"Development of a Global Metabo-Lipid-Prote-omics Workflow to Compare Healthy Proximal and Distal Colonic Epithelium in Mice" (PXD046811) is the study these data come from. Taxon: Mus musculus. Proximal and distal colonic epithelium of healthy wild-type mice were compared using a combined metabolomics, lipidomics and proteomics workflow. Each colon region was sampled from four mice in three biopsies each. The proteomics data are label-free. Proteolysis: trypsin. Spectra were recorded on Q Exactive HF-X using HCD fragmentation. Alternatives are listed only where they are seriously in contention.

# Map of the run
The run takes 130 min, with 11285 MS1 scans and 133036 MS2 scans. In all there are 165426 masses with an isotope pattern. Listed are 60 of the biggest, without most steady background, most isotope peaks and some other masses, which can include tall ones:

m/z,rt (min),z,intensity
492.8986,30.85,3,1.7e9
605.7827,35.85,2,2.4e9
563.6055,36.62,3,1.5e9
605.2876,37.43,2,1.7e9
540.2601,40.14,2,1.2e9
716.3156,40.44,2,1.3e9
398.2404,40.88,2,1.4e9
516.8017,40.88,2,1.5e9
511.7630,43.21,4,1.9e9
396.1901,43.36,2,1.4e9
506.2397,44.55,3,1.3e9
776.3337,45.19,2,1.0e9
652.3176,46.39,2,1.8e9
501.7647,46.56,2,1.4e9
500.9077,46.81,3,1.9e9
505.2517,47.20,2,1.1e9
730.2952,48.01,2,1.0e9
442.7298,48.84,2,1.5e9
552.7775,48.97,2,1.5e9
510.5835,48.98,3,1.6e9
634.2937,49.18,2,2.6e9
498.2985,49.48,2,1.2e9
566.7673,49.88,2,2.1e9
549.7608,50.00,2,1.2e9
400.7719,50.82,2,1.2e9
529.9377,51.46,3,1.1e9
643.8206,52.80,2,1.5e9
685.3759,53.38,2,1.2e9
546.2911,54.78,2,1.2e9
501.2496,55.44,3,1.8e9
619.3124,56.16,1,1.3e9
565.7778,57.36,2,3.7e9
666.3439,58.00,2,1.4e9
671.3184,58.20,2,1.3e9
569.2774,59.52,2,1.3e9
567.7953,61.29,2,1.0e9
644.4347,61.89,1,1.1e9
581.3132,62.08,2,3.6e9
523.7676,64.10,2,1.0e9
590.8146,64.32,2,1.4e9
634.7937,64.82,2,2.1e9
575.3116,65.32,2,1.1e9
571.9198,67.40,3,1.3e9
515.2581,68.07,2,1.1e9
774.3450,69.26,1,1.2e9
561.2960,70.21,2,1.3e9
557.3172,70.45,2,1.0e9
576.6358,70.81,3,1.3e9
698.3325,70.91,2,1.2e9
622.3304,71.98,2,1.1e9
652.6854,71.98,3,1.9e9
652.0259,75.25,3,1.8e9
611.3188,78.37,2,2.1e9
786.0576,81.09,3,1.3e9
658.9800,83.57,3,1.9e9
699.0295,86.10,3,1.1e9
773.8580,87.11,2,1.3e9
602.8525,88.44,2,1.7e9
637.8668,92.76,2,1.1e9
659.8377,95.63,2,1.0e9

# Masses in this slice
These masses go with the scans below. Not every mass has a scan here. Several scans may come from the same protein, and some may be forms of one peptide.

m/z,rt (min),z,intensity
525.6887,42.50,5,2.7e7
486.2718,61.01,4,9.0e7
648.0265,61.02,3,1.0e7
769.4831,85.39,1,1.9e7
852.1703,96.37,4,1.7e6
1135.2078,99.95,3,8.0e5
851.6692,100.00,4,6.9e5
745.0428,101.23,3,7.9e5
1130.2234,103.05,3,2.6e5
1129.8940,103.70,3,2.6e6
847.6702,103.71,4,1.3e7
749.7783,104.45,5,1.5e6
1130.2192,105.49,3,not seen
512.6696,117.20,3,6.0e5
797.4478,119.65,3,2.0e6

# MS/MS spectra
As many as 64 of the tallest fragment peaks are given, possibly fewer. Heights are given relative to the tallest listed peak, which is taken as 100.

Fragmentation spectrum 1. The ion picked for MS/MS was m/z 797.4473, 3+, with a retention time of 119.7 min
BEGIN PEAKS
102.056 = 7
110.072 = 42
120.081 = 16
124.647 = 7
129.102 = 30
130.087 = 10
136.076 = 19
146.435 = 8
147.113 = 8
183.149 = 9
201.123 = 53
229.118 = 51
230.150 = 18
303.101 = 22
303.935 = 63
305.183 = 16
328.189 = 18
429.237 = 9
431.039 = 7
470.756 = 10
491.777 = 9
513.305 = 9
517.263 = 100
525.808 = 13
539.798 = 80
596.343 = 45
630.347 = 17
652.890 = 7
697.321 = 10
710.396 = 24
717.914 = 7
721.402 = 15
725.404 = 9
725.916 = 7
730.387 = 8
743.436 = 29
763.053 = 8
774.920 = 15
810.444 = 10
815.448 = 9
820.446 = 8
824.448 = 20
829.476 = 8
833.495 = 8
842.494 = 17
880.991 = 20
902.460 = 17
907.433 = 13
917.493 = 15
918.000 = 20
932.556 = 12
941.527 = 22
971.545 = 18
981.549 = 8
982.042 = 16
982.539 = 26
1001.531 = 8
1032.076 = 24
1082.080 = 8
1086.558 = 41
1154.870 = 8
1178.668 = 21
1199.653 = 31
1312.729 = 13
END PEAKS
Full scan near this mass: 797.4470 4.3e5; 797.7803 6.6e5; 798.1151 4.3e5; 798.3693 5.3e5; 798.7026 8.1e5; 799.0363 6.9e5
Matched peaks:
ion	m/z
y5	517.263
b10^2	539.798
a2	201.123
b2	229.118
b11^2	596.343
imm(H)	110.072
y10	1086.558
y11	1199.653
y1-18	129.102
y7	743.436
y18^2+2i	982.539
y19^2	1032.076
b13^2	710.396
b9	941.527
y17^2+i	918.000
b15^2	824.448
b16^2	880.991
y9	971.545
b3	328.189
int TK	230.150
y6	630.347
y8	842.494
y3	305.183
y18^2+i	982.042
y17^2	917.493
b14^2	774.920
y12	1312.729
b8-18	810.444
y1-17	130.087
y13^2	725.404
b4	429.237
b15-18^2	815.448
y1	147.113
y18^2	981.549
imm(E)	102.056
b12^2	652.890
Peptide call: DIVTKN(+0.98)GVIHLIDEVLIPDSAK [0.95]

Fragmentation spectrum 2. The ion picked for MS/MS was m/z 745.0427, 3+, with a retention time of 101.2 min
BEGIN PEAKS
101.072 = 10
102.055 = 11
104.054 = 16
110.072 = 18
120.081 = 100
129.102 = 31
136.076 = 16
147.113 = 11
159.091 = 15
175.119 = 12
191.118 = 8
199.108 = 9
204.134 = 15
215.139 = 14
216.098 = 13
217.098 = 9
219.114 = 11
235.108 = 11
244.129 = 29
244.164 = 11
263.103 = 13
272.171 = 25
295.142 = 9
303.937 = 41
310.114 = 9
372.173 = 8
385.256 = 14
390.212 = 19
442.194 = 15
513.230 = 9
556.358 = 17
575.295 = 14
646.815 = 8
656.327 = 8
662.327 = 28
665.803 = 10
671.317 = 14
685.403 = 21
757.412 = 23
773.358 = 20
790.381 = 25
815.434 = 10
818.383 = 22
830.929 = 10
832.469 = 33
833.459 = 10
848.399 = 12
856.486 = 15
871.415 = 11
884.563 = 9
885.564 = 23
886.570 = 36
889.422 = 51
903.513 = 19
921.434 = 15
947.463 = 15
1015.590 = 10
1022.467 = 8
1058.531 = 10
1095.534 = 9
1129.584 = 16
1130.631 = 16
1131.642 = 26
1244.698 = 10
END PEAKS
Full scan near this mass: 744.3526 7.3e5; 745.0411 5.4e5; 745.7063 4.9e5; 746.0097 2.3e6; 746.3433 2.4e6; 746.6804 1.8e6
Matched peaks:
ion	m/z
imm(F)	120.081
b8	889.422
y6	832.469
y2	272.171
b7	818.383
y5	685.403
y7	903.513
imm(H)	110.072
y4	556.358
int PTNE	442.194
y3	385.256
b6	671.317
y1	175.119
b8-18	871.415
imm(E)	102.055
y6-17	815.434
b12^2	665.803
int PTNEA	513.230
b3	310.114
Peptide call: DGHFTLFAPTNEAFEK(+43.01)LPR [0.90]

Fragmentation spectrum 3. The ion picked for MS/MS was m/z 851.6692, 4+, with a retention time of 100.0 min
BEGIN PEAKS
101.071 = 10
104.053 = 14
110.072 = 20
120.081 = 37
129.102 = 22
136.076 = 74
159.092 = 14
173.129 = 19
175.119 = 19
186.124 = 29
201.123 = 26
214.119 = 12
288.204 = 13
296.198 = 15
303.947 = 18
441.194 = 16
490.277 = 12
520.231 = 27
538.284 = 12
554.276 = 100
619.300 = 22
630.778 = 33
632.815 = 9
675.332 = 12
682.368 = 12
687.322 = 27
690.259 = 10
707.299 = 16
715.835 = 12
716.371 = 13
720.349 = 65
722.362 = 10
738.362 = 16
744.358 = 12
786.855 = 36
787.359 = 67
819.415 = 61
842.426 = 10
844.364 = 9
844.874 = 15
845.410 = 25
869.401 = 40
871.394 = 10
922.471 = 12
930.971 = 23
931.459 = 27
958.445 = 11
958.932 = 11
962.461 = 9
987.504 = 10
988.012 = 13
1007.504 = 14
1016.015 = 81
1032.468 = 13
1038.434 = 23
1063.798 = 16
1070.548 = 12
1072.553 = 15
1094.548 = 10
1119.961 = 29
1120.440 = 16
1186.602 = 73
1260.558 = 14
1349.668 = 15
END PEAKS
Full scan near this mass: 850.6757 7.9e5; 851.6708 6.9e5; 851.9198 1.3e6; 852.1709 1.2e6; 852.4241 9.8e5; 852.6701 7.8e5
Matched peaks:
ion	m/z
b5	554.276
y18^2	1016.015
imm(Y)	136.076
y11	1186.602
y6	720.349
y7	819.415
b8	869.401
imm(F)	120.081
b11^2	630.778
int VN-28	186.124
y4	520.231
b12^2	687.322
int VT	201.123
y16^2	930.971
y5	619.300
imm(H)	110.072
int VT-28	173.129
y1	175.119
b7	738.362
b4	441.194
y19^2	1072.553
y12	1349.668
imm(M)	104.053
y18-17^2	1007.504
b11	1260.558
y17^2+i	988.012
b9	1032.468
y12^2	675.332
b5-64	490.277
int VN	214.119
b13^2	715.835
y17^2	987.504
Peptide call: HGM(+15.99)VIPSMYNNLGLFINHYPNGVVTVNC(+57.02)AR [0.99]

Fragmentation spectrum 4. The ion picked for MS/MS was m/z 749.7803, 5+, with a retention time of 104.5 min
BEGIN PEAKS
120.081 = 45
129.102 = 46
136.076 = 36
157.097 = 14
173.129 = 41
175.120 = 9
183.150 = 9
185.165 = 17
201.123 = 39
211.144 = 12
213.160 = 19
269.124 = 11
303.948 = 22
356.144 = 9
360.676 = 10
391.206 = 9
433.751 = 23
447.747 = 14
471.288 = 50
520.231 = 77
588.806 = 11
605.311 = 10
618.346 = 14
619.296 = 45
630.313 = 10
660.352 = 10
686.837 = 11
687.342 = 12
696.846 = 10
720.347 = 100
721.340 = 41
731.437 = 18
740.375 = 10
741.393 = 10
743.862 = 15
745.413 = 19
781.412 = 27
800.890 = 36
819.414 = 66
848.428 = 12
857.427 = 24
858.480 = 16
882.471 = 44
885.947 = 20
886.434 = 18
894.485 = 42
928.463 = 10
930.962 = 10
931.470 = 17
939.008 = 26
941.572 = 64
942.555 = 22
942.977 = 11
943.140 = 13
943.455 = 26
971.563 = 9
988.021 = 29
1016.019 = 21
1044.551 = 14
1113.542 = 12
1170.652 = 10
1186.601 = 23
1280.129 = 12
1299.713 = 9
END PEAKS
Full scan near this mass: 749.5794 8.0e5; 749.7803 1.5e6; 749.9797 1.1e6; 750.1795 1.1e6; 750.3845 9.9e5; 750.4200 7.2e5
Matched peaks:
ion	m/z
y6	720.347
y4	520.231
y7	819.414
int GV-28	129.102
imm(F)	120.081
y5	619.296
b8	894.485
a2	201.123
imm(Y)	136.076
b14^2	800.890
b7	781.412
b15^2	857.427
y11	1186.601
b18^2	1016.019
b16^2	885.947
int VI	213.160
int VI-28	185.165
y16^2+i	931.470
b13^2	743.862
int GV	157.097
b8^2	447.747
int IP	211.144
b15-18^2	848.428
b12^2+i	687.342
int PNG	269.124
b12^2	686.837
b11^2	605.311
y16^2	930.962
y6^2	360.676
int IP-28	183.150
y1	175.120
b7^2	391.206
Peptide call: DLKHGMVIPSMYNNLGLFINHYPNGVVTVNC(+57.02)AR at M+1 [0.50]; alternatively DLKHGMVIPSMYN(+0.98)NLGLFINHYPNGVVTVNC(+57.02)AR [0.20]; alternatively DLKHGMVIPSMYNN(+0.98)LGLFINHYPNGVVTVNC(+57.02)AR [0.20]; alternatively DLKHGMVIPSMYNNLGLFIN(+0.98)HYPNGVVTVNC(+57.02)AR [0.05]

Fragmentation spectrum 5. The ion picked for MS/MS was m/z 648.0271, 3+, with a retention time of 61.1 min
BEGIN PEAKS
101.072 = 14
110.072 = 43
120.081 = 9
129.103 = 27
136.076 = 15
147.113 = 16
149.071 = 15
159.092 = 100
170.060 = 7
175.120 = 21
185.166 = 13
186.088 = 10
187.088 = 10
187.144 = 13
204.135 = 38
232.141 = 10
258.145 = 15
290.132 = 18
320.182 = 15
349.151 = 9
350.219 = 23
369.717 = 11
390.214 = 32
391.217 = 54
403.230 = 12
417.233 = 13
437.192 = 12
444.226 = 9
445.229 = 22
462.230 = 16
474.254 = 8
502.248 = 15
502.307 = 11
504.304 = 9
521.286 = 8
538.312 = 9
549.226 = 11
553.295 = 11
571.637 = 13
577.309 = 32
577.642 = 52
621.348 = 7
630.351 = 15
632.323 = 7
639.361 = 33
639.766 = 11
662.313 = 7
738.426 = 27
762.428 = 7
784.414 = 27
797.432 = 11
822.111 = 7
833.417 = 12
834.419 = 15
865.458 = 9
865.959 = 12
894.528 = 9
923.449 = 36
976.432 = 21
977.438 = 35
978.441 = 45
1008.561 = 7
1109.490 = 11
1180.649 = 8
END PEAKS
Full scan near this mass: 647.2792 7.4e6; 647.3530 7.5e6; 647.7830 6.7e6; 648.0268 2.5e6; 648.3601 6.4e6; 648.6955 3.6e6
Matched peaks:
ion	m/z
y16^3+i	577.642
imm(H)	110.072
y5	639.361
y16^3	577.309
y6	738.426
b3	350.219
y1	175.120
y5^2	320.182
imm(Q)	101.072
a2	185.166
b8^2	417.233
y3	403.230
int HGNQ	437.192
y16^2+i	865.959
b11^2	553.295
y6^2	369.717
y4	502.307
y8	894.528
y16^2	865.458
y11	1180.649
b5	521.286
b7	762.428
b6-17	632.323
y9	1008.561
y5-18	621.348
Peptide call: VIHGNQIATNGVVHVIDR [0.99]

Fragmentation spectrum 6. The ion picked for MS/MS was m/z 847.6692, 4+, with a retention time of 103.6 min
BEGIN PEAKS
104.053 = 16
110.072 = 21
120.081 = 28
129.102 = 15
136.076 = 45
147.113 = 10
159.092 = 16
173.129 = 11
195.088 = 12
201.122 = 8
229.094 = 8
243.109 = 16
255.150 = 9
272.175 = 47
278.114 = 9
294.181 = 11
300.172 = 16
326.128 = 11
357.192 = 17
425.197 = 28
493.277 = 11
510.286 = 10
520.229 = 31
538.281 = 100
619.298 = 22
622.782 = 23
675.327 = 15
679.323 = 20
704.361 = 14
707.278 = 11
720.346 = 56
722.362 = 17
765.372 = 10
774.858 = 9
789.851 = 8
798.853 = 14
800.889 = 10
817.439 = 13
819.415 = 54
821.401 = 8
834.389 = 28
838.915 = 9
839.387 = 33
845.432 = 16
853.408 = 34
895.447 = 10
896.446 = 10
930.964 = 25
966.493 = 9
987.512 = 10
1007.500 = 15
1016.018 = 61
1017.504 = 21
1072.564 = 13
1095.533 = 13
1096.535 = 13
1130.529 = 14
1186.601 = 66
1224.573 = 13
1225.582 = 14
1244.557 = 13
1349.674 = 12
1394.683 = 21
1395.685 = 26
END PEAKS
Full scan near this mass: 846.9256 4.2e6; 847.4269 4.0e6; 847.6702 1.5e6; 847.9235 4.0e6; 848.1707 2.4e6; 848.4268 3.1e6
Against scan 3, the neutral mass is about 16.00 Da lighter. Shared peaks include scan 3's y6, y7, y11, y12, y16^2, y17^2, y18^2 and y19^2. Moved by the same mass: that scan's b4 to 425.197, b5 to 538.281, b7 to 722.362, b8 to 853.408, b11 to 1244.557.
Matched peaks:
ion	m/z
b5	538.281
y11	1186.601
y18^2	1016.018
y6	720.346
y7	819.415
imm(Y)	136.076
b8	853.408
y4	520.229
b4	425.197
imm(F)	120.081
y16^2	930.964
b11^2	622.782
y5	619.298
imm(H)	110.072
b12^2	679.323
b7	722.362
imm(M)	104.053
y18-17^2	1007.500
b7-18	704.361
b11	1244.557
y19^2	1072.564
y12	1349.674
b2	195.088
int PSMYNN	707.278
b3	326.128
int VT-28	173.129
y17^2	987.512
a5	510.286
y14^2	800.889
int YN	278.114
int NN	229.094
int VT	201.122
Peptide call: HGMVIPSMYNNLGLFINHYPNGVVTVNC(+57.02)AR [0.99]

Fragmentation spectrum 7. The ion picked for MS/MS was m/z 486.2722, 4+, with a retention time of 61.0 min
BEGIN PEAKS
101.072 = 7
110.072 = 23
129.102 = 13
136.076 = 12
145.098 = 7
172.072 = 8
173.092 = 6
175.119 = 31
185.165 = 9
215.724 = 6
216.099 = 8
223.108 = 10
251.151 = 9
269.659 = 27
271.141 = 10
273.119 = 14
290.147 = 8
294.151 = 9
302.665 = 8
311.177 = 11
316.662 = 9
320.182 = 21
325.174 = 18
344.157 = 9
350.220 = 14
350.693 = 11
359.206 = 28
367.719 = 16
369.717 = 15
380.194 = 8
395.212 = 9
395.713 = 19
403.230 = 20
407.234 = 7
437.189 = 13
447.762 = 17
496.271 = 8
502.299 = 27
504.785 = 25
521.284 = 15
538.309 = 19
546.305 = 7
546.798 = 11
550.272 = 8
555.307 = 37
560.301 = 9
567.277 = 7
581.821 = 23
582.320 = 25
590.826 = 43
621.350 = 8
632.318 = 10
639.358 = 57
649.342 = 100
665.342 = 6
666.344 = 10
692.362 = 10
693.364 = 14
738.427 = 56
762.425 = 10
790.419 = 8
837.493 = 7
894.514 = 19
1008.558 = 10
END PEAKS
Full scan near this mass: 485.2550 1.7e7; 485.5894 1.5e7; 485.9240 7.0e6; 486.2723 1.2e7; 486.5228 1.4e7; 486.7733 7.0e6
The same neutral mass as scan 5, at another charge and at about the same time. Shared peaks include scan 5's y3, y4, y5, y5^2, y6, y6^2, y8 and y9.
Matched peaks:
ion	m/z
b6	649.342
y5	639.358
y6	738.427
y11^2	590.826
y10^2	555.307
y1	175.119
y4	502.299
y11-18^2+i	582.320
y9^2	504.785
imm(H)	110.072
y11-18^2	581.821
y5^2	320.182
y3	403.230
y8	894.514
b6^2	325.174
y8^2	447.762
b5	521.284
y6^2	369.717
y2-17	273.119
b3	350.220
int HGNQ	437.189
y5-18^2	311.177
y10-17^2	546.798
y9	1008.558
b6-17	632.318
int NGV	271.141
b7	762.425
b6-17^2	316.662
a2	185.165
int ATNG	344.157
int IH	251.151
y9-17^2	496.271
int TN	216.099
y2	290.147
y5-18	621.350
int GN	172.072
int AT-28	145.098
y10-18^2	546.305
y7	837.493
imm(Q)	101.072
int AT	173.092
Peptide call: VIHGNQIATNGVVHVIDR [0.99]

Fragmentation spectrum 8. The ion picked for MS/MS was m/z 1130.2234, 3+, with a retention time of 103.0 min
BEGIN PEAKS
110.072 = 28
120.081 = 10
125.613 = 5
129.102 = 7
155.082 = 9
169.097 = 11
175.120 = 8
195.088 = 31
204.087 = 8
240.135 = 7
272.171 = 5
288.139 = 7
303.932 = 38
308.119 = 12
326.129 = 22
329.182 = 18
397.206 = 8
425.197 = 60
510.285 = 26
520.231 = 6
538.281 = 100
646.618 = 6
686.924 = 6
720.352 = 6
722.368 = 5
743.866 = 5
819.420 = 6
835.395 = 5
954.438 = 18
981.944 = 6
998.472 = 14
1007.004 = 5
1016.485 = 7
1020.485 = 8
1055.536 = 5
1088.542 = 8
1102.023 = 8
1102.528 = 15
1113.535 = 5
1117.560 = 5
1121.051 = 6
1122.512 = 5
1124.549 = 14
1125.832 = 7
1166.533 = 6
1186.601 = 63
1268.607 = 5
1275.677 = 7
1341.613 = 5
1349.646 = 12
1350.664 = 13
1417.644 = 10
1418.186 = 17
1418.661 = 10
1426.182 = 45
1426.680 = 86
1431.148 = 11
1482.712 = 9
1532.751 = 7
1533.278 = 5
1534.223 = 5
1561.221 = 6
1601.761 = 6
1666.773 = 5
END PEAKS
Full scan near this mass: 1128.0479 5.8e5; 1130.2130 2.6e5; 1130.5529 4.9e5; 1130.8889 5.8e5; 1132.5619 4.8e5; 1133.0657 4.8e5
Against scan 6, the neutral mass is about 1.00 Da heavier. The peaks in common include scan 6's b4, b5, b7, y4, y6, y7, y11 and y12.
Matched peaks:
ion	m/z
b5	538.281
b26-17^2	1426.680
y11	1186.601
b4	425.197
y25^2	1426.182
b2	195.088
imm(H)	110.072
a5	510.285
b3	326.129
b19^2+i	1102.528
precursor-17^3	1124.549
b9-18	998.472
y12	1349.646
b3-18	308.119
imm(F)	120.081
y26^2	1482.712
a4	397.206
b18^2	1020.485
b19^2	1102.023
y1	175.120
int GMV	288.139
b9	1016.485
y14	1601.761
y6	720.352
y4	520.231
y20-18^2	1121.051
y7	819.420
y22^2	1268.607
b8-18	835.395
y13^2	743.866
b7	722.368
Peptide call: HGMVIPSMYNNLGLFIN(+0.98)HYPNGVVTVNC(+57.02)AR [0.75]; alternatively HGMVIPSMYNN(+0.98)LGLFINHYPNGVVTVNC(+57.02)AR [0.10]; alternatively HGMVIPSMYN(+0.98)NLGLFINHYPNGVVTVNC(+57.02)AR [0.10]

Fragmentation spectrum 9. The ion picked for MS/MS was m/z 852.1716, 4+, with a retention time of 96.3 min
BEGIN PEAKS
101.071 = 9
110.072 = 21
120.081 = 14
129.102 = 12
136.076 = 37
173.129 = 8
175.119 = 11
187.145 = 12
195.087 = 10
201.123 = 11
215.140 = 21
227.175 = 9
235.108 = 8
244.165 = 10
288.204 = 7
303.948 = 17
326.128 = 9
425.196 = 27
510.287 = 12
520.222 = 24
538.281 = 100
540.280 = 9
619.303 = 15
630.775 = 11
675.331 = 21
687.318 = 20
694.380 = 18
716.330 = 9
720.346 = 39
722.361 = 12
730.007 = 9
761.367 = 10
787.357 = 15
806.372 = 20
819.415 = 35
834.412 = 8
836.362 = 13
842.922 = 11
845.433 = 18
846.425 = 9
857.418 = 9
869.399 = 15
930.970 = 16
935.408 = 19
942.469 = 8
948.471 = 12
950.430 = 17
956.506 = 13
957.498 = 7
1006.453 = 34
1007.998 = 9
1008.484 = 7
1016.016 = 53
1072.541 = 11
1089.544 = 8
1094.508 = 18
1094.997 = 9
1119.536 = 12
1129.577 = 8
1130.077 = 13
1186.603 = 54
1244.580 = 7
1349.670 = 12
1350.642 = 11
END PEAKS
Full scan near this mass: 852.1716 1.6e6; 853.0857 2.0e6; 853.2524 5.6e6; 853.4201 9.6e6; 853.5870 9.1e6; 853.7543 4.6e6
Matched peaks:
ion	m/z
b5	538.281
y11	1186.603
y18^2	1016.016
y6	720.346
imm(Y)	136.076
y7	819.415
b4	425.196
y4	520.222
y12^2	675.331
imm(H)	110.072
b12^2	687.318
y16^2	930.970
y5	619.303
b8	869.399
imm(F)	120.081
y20^2+i	1130.077
a5	510.287
b7	722.361
y12	1349.670
y1	175.119
int VT	201.123
b11^2	630.775
y19^2	1072.541
b2	195.087
b3	326.128
y15^2	857.418
y10	1089.544
y20^2	1129.577
int VT-28	173.129
y9-18	957.498
Peptide call: HGMVIPSM(+15.99)YNNLGLFINHYPNGVVTVNC(+57.02)AR at M+2 [0.95]

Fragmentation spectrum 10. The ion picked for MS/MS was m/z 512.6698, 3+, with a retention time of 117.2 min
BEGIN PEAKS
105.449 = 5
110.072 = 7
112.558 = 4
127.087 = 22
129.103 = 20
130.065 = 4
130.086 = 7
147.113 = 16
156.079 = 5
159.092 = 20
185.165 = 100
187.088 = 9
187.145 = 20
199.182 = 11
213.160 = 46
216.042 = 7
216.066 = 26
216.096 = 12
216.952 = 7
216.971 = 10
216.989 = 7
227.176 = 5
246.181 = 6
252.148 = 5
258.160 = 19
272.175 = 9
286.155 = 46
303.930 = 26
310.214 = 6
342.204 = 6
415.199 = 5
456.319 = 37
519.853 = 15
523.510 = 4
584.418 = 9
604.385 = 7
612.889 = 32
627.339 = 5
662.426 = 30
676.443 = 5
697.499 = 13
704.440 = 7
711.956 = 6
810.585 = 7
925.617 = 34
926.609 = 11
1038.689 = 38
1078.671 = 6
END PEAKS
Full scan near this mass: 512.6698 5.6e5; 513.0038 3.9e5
Matched peaks:
ion	m/z
a2	185.165
b2	213.160
int VW	286.155
y9	1038.689
y4	456.319
y8	925.617
y10^2	612.889
y11^2	662.426
y1-18	129.103
imm(W)	159.092
int VW-28	258.160
y1	147.113
y9^2	519.853
y6	697.499
int LL-28	199.182
y5	584.418
y10-17^2	604.385
y1-17	130.086
y7	810.585
int LDL	342.204
y2	246.181
y12^2	711.956
int PIV	310.214
int LL	227.176
int WLD	415.199
Peptide call: IVVWLDLLKPIVK [0.99]

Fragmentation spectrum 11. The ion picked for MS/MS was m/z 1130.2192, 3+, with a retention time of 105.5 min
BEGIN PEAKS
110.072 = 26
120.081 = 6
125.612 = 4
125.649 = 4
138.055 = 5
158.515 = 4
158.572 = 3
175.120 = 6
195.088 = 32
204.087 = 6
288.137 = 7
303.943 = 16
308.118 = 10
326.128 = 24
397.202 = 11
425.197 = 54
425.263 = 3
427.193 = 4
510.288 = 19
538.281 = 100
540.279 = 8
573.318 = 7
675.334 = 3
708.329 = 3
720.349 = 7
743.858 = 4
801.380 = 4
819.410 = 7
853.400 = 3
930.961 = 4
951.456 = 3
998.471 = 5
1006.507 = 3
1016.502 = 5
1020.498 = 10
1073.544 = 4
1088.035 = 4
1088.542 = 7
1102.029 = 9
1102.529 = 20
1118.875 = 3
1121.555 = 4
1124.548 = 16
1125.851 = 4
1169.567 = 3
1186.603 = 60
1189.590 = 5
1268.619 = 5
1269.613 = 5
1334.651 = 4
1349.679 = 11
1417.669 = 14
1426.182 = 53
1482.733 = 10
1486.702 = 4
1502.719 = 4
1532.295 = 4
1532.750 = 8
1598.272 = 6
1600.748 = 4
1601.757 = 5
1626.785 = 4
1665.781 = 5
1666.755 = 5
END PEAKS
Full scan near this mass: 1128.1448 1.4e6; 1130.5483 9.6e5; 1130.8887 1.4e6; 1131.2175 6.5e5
Compared with scan 6, the neutral mass is about 0.99 Da heavier. Shared peaks include scan 6's b3, b4, b5, b8, y6, y7, y11 and y12. Shifted by that mass, divided by the ion's charge: that scan's y14^2 to 801.380, y18^2 to 1016.502.
Matched peaks:
ion	m/z
b5	538.281
y11	1186.603
b4	425.197
y25^2	1426.182
b2	195.088
imm(H)	110.072
b3	326.128
b19^2+i	1102.529
a5	510.288
precursor-17^3	1124.548
y25-17^2	1417.669
y12	1349.679
a4	397.202
b3-18	308.118
b18^2	1020.498
y26^2	1482.733
b19^2	1102.029
y6	720.349
int GMV	288.137
y7	819.410
y1	175.120
imm(F)	120.081
b9-18	998.471
y18^2	1016.502
y22^2	1268.619
y14	1601.757
y20-17^2	1121.555
y13	1486.702
y13^2	743.858
y14^2	801.380
y12^2	675.334
b8	853.400
y11-17	1169.567
Peptide call: HGMVIPSMYNNLGLFIN(+0.98)HYPNGVVTVNC(+57.02)AR [0.65]; alternatively HGMVIPSMYNN(+0.98)LGLFINHYPNGVVTVNC(+57.02)AR [0.10]; alternatively HGMVIPSMYN(+0.98)NLGLFINHYPNGVVTVNC(+57.02)AR [0.10]

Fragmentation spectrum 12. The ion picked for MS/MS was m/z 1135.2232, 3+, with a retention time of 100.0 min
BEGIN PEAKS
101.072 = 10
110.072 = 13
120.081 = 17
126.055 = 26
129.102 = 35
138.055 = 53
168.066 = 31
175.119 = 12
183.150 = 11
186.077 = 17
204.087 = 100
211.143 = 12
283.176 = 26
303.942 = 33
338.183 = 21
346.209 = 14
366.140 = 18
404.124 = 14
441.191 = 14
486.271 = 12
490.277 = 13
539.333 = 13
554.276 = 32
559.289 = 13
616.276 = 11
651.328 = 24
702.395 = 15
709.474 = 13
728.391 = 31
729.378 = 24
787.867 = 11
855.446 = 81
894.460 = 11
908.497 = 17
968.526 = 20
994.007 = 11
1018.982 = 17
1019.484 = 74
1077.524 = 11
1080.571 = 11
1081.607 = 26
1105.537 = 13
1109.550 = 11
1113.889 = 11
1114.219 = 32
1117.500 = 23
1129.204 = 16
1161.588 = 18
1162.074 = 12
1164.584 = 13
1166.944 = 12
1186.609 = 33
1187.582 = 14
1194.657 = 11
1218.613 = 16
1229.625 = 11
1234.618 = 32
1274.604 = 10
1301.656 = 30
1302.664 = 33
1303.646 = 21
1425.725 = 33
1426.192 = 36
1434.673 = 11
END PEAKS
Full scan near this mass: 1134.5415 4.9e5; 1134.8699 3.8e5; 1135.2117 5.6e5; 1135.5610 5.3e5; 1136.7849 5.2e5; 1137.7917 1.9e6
Same neutral mass as scan 3, in a different charge state and at about the same time. Recurring here: scan 3's b4, b5, y1 and y11.
Matched peaks:
ion	m/z
b18-17^2	1019.484
y11	1186.609
b5	554.276
precursor-64^3+i	1114.219
b6	651.328
imm(F)	120.081
b18-18^2	1018.982
precursor-18^3	1129.204
b4	441.191
imm(H)	110.072
b5-64	490.277
y1	175.119
b19^2	1109.550
precursor-64^3	1113.889
Peptide call: HGM(+15.99)VIPSMYNNLGLFINHYPNGVVTVNC(+57.02)AR [0.60]

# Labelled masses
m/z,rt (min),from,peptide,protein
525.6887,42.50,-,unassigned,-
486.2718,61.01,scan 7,VIHGNQIATNGVVHVIDR,Postn
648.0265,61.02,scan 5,VIHGNQIATNGVVHVIDR,Postn
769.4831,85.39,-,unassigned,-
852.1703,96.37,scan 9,HGMVIPSM(+15.99)YNNLGLFINHYPNGVVTVNC(+57.02)AR at M+2,Postn
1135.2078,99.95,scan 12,HGM(+15.99)VIPSMYNNLGLFINHYPNGVVTVNC(+57.02)AR (uncertain),"Postn, if the peptide is right"
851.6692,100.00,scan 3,HGM(+15.99)VIPSMYNNLGLFINHYPNGVVTVNC(+57.02)AR,Postn
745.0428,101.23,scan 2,DGHFTLFAPTNEAFEK(+43.01)LPR,Postn
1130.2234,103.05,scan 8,HGMVIPSMYNNLGLFIN(+0.98)HYPNGVVTVNC(+57.02)AR (site uncertain),Postn
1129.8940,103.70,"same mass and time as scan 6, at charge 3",HGMVIPSMYNNLGLFINHYPNGVVTVNC(+57.02)AR,Postn
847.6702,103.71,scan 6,HGMVIPSMYNNLGLFINHYPNGVVTVNC(+57.02)AR,Postn
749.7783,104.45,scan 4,DLKHGMVIPSMYNNLGLFINHYPNGVVTVNC(+57.02)AR at M+1 (uncertain),Postn
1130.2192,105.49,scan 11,HGMVIPSMYNNLGLFIN(+0.98)HYPNGVVTVNC(+57.02)AR (site uncertain),Postn
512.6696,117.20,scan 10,IVVWLDLLKPIVK,Farp1
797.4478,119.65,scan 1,DIVTKN(+0.98)GVIHLIDEVLIPDSAK,Postn

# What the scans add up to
- Scans 1, 2, 3, 4, 5, 6, 7, 8, 9 and 11: 5 peptides of Periostin (Postn, Q62009). These scans cover residues 180-230, 268-286 and 352-373 of its 838 residues. Scan 12 may belong here too.